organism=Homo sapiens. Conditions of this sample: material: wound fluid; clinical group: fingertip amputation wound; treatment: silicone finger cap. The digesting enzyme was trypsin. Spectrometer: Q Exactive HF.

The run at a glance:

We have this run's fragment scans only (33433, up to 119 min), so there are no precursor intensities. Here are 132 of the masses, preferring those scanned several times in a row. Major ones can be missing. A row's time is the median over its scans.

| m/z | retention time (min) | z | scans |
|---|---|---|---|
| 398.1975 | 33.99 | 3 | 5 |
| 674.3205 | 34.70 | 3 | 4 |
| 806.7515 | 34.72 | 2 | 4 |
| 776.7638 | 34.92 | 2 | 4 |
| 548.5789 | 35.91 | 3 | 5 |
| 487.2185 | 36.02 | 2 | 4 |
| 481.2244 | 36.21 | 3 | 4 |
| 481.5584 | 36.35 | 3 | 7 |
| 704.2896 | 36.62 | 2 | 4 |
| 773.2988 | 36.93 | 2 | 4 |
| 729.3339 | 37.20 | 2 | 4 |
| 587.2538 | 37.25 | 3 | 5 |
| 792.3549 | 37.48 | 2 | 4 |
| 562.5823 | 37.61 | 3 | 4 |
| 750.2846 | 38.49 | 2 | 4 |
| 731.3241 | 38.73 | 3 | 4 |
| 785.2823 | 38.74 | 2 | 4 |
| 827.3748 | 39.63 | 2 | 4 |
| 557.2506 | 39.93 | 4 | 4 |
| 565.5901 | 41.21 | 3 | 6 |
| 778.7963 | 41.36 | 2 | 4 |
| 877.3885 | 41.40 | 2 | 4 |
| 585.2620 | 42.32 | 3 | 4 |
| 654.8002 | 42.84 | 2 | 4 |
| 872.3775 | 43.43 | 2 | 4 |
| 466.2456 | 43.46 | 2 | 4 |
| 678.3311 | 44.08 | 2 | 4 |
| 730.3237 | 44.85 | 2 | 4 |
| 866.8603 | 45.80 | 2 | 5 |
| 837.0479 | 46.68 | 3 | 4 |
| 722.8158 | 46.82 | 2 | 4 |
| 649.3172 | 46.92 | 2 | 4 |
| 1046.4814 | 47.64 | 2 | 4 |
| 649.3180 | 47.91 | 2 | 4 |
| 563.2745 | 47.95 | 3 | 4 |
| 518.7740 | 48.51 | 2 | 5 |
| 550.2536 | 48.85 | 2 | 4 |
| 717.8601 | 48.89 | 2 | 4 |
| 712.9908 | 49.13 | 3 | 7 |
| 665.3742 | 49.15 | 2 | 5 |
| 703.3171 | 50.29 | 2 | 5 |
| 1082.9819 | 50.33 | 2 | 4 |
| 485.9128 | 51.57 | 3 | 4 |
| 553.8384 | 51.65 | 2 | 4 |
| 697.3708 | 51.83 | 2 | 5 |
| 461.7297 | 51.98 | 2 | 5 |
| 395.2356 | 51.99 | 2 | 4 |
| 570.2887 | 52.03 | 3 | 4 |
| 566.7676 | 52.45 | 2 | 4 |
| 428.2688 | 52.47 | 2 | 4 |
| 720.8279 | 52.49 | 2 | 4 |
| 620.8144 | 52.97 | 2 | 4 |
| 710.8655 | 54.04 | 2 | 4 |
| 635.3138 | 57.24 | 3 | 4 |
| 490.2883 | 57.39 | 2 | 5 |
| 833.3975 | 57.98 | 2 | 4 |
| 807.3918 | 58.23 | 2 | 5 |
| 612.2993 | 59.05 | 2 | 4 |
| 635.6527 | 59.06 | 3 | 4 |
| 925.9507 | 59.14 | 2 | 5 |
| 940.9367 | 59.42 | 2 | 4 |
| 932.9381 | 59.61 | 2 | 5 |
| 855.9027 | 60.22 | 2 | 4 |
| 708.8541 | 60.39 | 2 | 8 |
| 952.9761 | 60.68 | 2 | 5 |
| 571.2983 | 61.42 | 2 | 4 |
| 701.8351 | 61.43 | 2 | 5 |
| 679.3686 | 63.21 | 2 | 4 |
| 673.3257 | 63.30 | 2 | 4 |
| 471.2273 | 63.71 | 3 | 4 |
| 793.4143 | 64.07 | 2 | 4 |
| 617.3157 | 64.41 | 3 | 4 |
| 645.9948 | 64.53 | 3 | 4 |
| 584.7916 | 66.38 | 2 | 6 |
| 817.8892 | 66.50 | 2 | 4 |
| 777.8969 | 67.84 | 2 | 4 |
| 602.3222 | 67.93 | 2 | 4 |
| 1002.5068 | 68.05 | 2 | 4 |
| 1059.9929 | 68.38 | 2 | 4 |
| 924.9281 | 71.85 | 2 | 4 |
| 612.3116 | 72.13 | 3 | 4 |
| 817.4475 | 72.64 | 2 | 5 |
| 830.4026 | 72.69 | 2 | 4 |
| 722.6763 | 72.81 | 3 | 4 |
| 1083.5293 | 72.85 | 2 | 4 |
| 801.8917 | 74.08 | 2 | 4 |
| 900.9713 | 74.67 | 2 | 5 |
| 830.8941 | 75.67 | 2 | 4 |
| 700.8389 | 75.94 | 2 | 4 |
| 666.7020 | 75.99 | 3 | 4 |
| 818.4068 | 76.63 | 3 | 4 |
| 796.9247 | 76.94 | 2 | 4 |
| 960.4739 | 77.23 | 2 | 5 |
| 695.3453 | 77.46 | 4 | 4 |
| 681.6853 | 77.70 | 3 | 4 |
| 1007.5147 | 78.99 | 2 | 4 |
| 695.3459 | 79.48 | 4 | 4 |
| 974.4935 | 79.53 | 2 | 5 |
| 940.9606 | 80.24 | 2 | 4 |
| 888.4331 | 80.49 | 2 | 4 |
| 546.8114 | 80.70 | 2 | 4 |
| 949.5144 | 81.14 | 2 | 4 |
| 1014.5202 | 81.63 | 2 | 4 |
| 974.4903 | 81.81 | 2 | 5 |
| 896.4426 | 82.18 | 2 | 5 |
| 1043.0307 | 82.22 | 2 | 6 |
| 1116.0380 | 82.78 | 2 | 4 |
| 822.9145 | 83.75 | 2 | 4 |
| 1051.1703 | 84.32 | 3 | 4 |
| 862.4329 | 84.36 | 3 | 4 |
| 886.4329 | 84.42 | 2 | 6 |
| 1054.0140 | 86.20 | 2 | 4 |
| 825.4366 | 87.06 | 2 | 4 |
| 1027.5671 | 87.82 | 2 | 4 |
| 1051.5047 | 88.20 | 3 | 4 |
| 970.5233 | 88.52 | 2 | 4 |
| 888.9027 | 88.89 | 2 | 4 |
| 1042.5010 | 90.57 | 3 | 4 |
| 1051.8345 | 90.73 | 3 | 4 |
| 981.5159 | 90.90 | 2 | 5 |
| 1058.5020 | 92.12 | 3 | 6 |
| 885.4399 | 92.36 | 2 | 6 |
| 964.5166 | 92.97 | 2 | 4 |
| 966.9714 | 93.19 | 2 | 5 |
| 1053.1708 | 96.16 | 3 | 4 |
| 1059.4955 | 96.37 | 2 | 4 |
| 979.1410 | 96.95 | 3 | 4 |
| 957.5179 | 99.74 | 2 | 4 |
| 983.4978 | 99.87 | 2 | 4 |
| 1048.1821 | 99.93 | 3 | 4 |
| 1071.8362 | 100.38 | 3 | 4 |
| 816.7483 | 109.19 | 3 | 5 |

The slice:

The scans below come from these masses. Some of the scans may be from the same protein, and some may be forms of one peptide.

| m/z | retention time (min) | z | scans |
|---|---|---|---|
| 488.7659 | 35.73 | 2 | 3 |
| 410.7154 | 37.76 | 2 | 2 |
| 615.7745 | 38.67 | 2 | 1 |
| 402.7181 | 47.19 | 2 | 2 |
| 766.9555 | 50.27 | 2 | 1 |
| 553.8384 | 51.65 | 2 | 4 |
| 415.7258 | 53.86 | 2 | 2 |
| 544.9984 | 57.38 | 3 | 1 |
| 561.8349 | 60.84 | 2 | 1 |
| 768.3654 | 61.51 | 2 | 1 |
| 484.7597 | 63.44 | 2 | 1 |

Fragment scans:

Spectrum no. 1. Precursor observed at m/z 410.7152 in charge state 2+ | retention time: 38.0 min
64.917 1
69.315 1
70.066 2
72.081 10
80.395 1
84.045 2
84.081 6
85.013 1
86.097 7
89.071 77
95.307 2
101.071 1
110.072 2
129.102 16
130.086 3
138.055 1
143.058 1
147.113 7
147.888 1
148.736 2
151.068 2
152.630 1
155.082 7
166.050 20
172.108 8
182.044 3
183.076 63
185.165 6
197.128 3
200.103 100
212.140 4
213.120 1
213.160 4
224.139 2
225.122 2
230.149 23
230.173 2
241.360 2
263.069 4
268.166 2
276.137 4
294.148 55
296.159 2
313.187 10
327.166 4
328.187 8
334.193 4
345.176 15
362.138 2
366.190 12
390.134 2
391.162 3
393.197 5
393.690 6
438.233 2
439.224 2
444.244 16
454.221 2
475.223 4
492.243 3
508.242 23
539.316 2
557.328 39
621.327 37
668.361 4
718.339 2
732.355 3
Matched peaks: 147.113 is y1 +K, 294.148 is y2 +M(ox), 508.242 is y4 +VD, 621.327 is y5 +L, 200.103 is b2 +AQ, 313.187 is b3 +L, 129.102 is y1-H2O, 130.086 is y1-NH3, 230.149 is y2-CH4SO, 276.137 is y2-H2O, 345.176 is y3-CH4SO, 391.162 is y3-H2O, 444.244 is y4-CH4SO, 557.328 is y5-CH4SO, 732.355 is y6-NH3, 366.190 is y6-H2O++, 183.076 is b2-NH3, 296.159 is b3-NH3, 172.108 is a2, 185.165 is int LV-CO, 213.160 is int LV, 263.069 is int DM(ox), 328.187 is int LVD, 362.138 is int VDM(ox), 475.223 is int LVDM(ox), 72.081 is immonium V, 84.045 is immonium Q-NH3, 84.081 is immonium K-NH3, 86.097 is immonium L/I, 101.071 is immonium Q
Peptide matches:
- AQLVDM(ox)K [0.95]
Protein: Fibrinogen alpha chain (FGA, P02671)

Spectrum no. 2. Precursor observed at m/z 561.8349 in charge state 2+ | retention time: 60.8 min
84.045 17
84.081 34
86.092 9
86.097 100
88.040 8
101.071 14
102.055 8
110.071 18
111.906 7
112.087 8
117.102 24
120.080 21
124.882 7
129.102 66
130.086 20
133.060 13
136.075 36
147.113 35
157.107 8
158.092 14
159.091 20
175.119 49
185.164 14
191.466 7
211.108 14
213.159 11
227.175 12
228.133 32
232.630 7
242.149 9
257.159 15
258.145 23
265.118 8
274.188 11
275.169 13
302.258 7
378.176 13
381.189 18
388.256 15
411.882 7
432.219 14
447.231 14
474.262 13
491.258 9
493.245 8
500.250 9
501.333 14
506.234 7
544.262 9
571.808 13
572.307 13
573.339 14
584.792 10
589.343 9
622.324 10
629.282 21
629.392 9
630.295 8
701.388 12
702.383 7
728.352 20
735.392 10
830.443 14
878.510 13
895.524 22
Matched peaks: 147.113 is y1 +K, 275.169 is y2 +Q, 388.256 is y3 +L, 501.333 is y4 +L, 629.392 is y5 +Q, 895.524 is y7 +H(ox)I, 228.133 is b2 +VQ, 381.189 is b3 +H(ox), 622.324 is b5 +IQ, 129.102 is y1-H2O, 130.086 is y1-NH3, 257.159 is y2-H2O, 258.145 is y2-NH3, 878.510 is y7-NH3, 211.108 is b2-NH3, 84.045 is immonium Q-NH3, 84.081 is immonium K-NH3, 86.097 is immonium L/I, 101.071 is immonium Q, 110.071 is immonium H
Peptide matches:
- VQH(ox)IQLLQK [0.90]
Protein: Fibrinogen alpha chain (FGA, P02671)

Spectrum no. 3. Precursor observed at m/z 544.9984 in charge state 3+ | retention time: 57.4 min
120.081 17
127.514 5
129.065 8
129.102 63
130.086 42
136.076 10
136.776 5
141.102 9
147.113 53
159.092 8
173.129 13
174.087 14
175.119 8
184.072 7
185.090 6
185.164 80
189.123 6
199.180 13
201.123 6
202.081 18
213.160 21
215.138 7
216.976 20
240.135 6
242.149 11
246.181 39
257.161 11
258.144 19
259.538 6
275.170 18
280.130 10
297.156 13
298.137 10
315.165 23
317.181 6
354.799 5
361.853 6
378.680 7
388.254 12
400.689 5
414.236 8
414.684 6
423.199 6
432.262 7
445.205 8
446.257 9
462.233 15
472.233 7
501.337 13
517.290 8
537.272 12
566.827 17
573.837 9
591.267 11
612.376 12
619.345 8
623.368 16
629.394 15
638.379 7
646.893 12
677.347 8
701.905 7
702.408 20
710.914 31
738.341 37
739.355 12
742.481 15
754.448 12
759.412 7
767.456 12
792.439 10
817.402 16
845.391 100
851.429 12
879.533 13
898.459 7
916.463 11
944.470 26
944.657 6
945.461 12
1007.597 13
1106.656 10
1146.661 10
Compared with scan 2, this peptide measures about 510.32 Da heavier. The peaks in common include scan 2's y1, y2, y3, y4 and y5.
Matched peaks: 147.113 is y1 +K, 275.170 is y2 +Q, 388.254 is y3 +L, 501.337 is y4 +L, 629.394 is y5 +Q, 742.481 is y6 +I, 879.533 is y7 +H, 1007.597 is y8 +Q, 1106.656 is y9 +V, 710.914 is y11++ +EK(cam), 767.456 is y12++ +I, 213.160 is b2 +VI, 754.448 is b6, 446.257 is b7++ +H, 566.827 is b9++ +IQ, 623.368 is b10++ +L, 129.102 is y1-H2O, 130.086 is y1-NH3, 257.161 is y2-H2O, 258.144 is y2-NH3, 612.376 is y5-NH3, 701.905 is y11-H2O++, 702.408 is y11-NH3++, 185.164 is a2, 414.236 is int EK(cam)V
Peptide matches:
- VIEK(cam)VQHIQLLQK [0.60]
- VIE(cam)KVQHIQLLQK [0.15]
The fragments leave the site open.
Protein: Fibrinogen alpha chain (FGA, P02671), if the peptide is right

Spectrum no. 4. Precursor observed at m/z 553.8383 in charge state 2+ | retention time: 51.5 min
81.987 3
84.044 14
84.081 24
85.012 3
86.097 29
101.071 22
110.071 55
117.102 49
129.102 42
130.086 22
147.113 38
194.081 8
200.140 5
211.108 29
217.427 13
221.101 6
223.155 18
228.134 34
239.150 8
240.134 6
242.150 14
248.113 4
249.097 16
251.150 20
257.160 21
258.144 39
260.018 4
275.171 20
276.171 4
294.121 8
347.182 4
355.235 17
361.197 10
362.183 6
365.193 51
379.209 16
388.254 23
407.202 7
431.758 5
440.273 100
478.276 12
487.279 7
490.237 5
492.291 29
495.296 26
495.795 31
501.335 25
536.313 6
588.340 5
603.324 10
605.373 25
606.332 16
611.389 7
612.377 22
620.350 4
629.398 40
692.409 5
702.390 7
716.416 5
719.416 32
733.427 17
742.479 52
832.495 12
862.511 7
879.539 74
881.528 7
Compared with scan 2, the neutral mass is about 15.99 Da lighter. Shared peaks include that scan's b2, y1, y2, y3, y4 and y5. Shifted by that mass: scan 2's b3 to 365.193, b5 to 606.332, y7 to 879.539.
Matched peaks: 147.113 is y1 +K, 275.171 is y2 +Q, 388.254 is y3 +L, 501.335 is y4 +L, 629.398 is y5 +Q, 742.479 is y6 +I, 879.539 is y7 +H, 440.273 is y7++, 228.134 is b2 +VQ, 365.193 is b3 +H, 478.276 is b4 +I, 606.332 is b5 +Q, 719.416 is b6 +L, 832.495 is b7 +L, 129.102 is y1-H2O, 130.086 is y1-NH3, 257.160 is y2-H2O, 258.144 is y2-NH3, 862.511 is y7-NH3, 431.758 is y7-NH3++, 211.108 is b2-NH3, 347.182 is b3-H2O, 702.390 is b6-NH3, 200.140 is a2, 223.155 is int HI-CO, 242.150 is int IQ, 251.150 is int HI, 355.235 is int IQL, 379.209 is int QHI, 492.291 is int HIQL, 84.044 is immonium Q-NH3, 84.081 is immonium K-NH3, 86.097 is immonium L/I, 101.071 is immonium Q, 110.071 is immonium H
Peptide matches:
- VQHIQLLQK [0.99]
Protein: Fibrinogen alpha chain (FGA, P02671)

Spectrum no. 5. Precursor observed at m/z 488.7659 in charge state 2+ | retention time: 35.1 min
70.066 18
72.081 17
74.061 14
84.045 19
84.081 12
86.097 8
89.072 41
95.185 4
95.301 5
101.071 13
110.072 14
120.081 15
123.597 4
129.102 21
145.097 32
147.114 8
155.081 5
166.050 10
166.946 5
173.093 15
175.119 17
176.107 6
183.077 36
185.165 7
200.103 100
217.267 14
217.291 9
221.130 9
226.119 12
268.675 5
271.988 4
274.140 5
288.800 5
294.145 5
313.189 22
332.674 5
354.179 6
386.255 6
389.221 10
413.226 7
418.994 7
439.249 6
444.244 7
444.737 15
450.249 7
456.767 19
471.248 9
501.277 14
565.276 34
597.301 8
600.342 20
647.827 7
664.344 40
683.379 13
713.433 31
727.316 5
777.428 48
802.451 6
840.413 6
Against scan 1, this peptide measures about 156.10 Da heavier. Shared peaks include scan 1's b2 and b3. Shifted by that mass: that scan's y2 to 450.249 (y3 here), y4 to 664.344 (y5 here), y5 to 777.428 (y6 here).
Matched peaks: 175.119 is y1 +R, 450.249 is y3 +M(ox)K, 565.276 is y4 +D, 664.344 is y5 +V, 332.674 is y5++, 777.428 is y6 +L, 389.221 is y6++, 200.103 is b2 +AQ, 313.189 is b3 +L, 501.277 is y4-CH4SO, 600.342 is y5-CH4SO, 713.433 is y6-CH4SO, 444.244 is y7-H2O++, 444.737 is y7-NH3++, 183.077 is b2-NH3, 456.767 is p-CH4SO++, 72.081 is immonium V, 84.045 is immonium Q-NH3, 84.081 is immonium K-NH3, 86.097 is immonium L/I, 101.071 is immonium Q
Peptide matches:
- AQLVDM(ox)KR [0.99]
Protein: Fibrinogen alpha chain (FGA, P02671)

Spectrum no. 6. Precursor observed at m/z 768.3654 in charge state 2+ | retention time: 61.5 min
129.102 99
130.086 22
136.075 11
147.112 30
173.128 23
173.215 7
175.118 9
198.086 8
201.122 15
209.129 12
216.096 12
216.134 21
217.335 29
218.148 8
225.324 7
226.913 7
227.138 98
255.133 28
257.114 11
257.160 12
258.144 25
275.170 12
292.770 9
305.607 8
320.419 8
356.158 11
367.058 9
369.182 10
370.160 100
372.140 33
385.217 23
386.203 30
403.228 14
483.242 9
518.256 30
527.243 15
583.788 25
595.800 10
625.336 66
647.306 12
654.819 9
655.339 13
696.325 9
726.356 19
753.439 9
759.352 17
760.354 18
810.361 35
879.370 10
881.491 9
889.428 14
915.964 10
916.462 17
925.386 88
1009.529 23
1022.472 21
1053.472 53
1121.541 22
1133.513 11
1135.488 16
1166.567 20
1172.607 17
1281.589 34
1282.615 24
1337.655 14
Matched peaks: 147.112 is y1 +K, 275.170 is y2 +Q, 403.228 is y3 +Q, 518.256 is y4 +D, 810.361 is y6 +YE, 925.386 is y7 +D, 1053.472 is y8 +K, 527.243 is y8++, 1166.567 is y9 +L, 583.788 is y9++, 1281.589 is y10 +D, 255.133 is b2 +(+26)-EV, 370.160 is b3 +D, 483.242 is b4 +L, 726.356 is b6 +KD, 889.428 is b7 +Y, 129.102 is y1-H2O, 130.086 is y1-NH3, 257.160 is y2-H2O, 258.144 is y2-NH3, 385.217 is y3-H2O, 386.203 is y3-NH3, 227.138 is a2, 759.352 is p-H2O++, 136.075 is immonium Y
Peptide matches:
- (+26)-EVDLKDYEDQQK [0.90]
Protein: Fibrinogen alpha chain (FGA, P02671)

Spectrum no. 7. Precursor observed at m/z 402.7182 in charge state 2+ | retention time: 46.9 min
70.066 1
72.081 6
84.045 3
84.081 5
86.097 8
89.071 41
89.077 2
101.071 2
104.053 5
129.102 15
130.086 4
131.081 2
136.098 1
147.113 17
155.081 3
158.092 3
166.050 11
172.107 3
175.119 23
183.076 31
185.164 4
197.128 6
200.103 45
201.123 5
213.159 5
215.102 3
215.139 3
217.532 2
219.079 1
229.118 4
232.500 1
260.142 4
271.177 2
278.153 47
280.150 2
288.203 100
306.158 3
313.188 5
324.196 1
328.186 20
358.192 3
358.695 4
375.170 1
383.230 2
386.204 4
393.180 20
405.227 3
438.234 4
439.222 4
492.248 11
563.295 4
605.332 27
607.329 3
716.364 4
Compared with scan 1, this peptide measures about 15.99 Da lighter. Recurring here: scan 1's b2, b3 and y1. Shifted by that mass: that scan's y2 to 278.153, y4 to 492.248, y5 to 605.332.
Matched peaks: 147.113 is y1 +K, 278.153 is y2 +M, 393.180 is y3 +D, 492.248 is y4 +V, 605.332 is y5 +L, 200.103 is b2 +AQ, 313.188 is b3 +L, 129.102 is y1-H2O, 130.086 is y1-NH3, 260.142 is y2-H2O, 375.170 is y3-H2O, 716.364 is y6-NH3, 358.192 is y6-H2O++, 183.076 is b2-NH3, 172.107 is a2, 185.164 is int LV-CO, 213.159 is int LV, 215.102 is int VD, 328.186 is int LVD, 72.081 is immonium V, 84.045 is immonium Q-NH3, 84.081 is immonium K-NH3, 86.097 is immonium L/I, 101.071 is immonium Q, 104.053 is immonium M
Peptide matches:
- AQLVDMK [0.99]
Protein: Fibrinogen alpha chain (FGA, P02671)

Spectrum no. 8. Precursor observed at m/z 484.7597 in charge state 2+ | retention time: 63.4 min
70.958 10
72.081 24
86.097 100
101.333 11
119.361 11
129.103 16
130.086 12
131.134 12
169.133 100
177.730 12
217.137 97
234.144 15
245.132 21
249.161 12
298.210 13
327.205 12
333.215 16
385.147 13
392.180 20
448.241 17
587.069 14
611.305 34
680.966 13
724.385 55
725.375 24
Matched peaks: 234.144 is y2 +SK, 333.215 is y3 +V, 448.241 is y4 +D, 611.305 is y5 +Y, 724.385 is y6 +I, 245.132 is b2 +LM, 129.103 is y1-H2O, 130.086 is y1-NH3, 217.137 is a2, 392.180 is int IYD, 72.081 is immonium V, 86.097 is immonium L/I
Peptide matches:
- LMIYDVSK [0.99]
Protein: Immunoglobulin lambda variable 2-11 (IGLV2-11, P01706)

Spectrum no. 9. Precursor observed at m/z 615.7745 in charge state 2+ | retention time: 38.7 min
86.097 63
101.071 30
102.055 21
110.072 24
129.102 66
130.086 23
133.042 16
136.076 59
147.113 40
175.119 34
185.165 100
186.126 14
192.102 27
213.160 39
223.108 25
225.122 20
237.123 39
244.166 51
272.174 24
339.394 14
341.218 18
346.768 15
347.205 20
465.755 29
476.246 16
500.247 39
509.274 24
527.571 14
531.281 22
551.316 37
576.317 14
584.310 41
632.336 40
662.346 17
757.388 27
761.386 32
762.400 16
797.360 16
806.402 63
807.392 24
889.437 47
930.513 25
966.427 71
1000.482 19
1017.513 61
Matched peaks: 175.119 is y1 +R, 347.205 is y3 +AT, 476.246 is y4 +E, 662.346 is y6 +SV, 806.402 is y8 +GS, 966.427 is y9 +C(cam), 237.123 is a2, 102.055 is immonium E, 133.042 is immonium C(cam), 136.076 is immonium Y
Peptide matches:
- YTC(cam)GSSVEATR [0.99]
Protein: NLR family CARD domain-containing protein 4 (NLRC4, Q9NPP4)

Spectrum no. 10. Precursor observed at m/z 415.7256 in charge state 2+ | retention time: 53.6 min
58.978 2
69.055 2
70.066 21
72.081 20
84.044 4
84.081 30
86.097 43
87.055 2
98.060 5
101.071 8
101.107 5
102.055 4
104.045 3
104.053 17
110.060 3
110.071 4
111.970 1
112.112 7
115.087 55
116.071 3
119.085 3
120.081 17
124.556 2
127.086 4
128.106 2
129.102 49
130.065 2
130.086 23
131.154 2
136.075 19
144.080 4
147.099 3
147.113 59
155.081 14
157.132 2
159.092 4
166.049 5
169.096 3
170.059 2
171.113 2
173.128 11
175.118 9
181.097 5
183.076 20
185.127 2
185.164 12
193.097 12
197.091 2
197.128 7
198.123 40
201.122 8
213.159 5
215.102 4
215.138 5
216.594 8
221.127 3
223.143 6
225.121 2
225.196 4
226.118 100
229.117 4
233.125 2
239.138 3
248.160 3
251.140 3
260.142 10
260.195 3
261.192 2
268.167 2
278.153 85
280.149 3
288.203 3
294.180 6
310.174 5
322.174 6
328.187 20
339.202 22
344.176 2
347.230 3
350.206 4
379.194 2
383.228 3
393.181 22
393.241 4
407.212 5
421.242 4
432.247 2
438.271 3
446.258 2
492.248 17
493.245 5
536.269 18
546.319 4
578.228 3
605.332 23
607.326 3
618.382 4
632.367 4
Relative to scan 7, this peptide measures about 26.01 Da heavier. Recurring here: that scan's y1, y2, y3, y4 and y5. Shifted by that mass: scan 7's b2 to 226.118, b3 to 339.202.
Matched peaks: 147.113 is y1 +K, 278.153 is y2 +M, 393.181 is y3 +D, 492.248 is y4 +V, 605.332 is y5 +L, 98.060 is b1 +(+26)-A, 226.118 is b2 +Q, 339.202 is b3 +L, 438.271 is b4 +V, 129.102 is y1-H2O, 130.086 is y1-NH3, 260.142 is y2-H2O, 322.174 is b3-NH3, 421.242 is b4-NH3, 536.269 is b5-NH3, 70.066 is a1, 198.123 is a2, 407.212 is p-NH3++, 185.164 is int LV-CO, 213.159 is int LV, 215.102 is int VD, 328.187 is int LVD, 72.081 is immonium V, 84.044 is immonium Q-NH3, 84.081 is immonium K-NH3, 86.097 is immonium L/I, 101.071 is immonium Q, 101.107 is immonium K, 104.053 is immonium M
Peptide matches:
- (+26)-AQLVDMK [0.90]
Protein: Fibrinogen alpha chain (FGA, P02671)

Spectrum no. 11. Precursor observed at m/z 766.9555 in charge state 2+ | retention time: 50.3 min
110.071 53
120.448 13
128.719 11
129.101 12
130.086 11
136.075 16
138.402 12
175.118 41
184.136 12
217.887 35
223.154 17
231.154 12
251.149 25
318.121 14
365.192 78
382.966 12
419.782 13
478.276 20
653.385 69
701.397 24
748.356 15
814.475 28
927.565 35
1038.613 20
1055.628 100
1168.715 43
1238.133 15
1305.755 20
Relative to scan 4, the neutral mass is about 426.23 Da heavier. Shared peaks include scan 4's b3 and b4. Shifted by that mass: scan 4's y2 to 701.397 (y5 here), y3 to 814.475 (y6 here), y4 to 927.565 (y7 here), y5 to 1055.628 (y8 here), y6 to 1168.715 (y9 here).
Matched peaks: 175.118 is y1 +R, 701.397 is y5, 814.475 is y6 +L, 927.565 is y7 +L, 1055.628 is y8 +Q, 1168.715 is y9 +I, 1305.755 is y10 +H, 653.385 is y10++, 365.192 is b3 +VQH, 478.276 is b4 +I, 1038.613 is y8-NH3, 223.154 is int HI-CO, 251.149 is int HI, 110.071 is immonium H
Peptide matches:
- VQHIQLLQK(cam)NVR [0.70]
Protein: Fibrinogen alpha chain (FGA, P02671), if the peptide is right

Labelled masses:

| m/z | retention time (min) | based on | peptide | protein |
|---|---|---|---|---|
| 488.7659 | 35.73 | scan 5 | AQLVDM(ox)KR | FGA |
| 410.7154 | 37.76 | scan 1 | AQLVDM(ox)K | FGA |
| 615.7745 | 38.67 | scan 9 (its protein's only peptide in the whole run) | YTC(cam)GSSVEATR | NLRC4 (rests on one peptide) |
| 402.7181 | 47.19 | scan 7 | AQLVDMK | FGA |
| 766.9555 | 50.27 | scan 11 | VQHIQLLQK(cam)NVR (uncertain) | FGA, if the peptide is right |
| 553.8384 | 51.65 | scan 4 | VQHIQLLQK | FGA |
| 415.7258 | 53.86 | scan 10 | (+26)-AQLVDMK | FGA |
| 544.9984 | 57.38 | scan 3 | VIEK(cam)VQHIQLLQK (uncertain) | FGA, if the peptide is right |
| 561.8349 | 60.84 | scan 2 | VQH(ox)IQLLQK | FGA |
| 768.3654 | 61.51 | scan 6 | (+26)-EVDLKDYEDQQK | FGA |
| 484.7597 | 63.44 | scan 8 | LMIYDVSK | IGLV2-11 |

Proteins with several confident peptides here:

- Scans 1, 2, 4, 5, 6, 7 and 10: 4 peptides of Fibrinogen alpha chain (FGA, P02671). These scans cover residues 149-157, 161-168 and 191-202 of its 866 residues. Scans 3 and 11 may belong here too.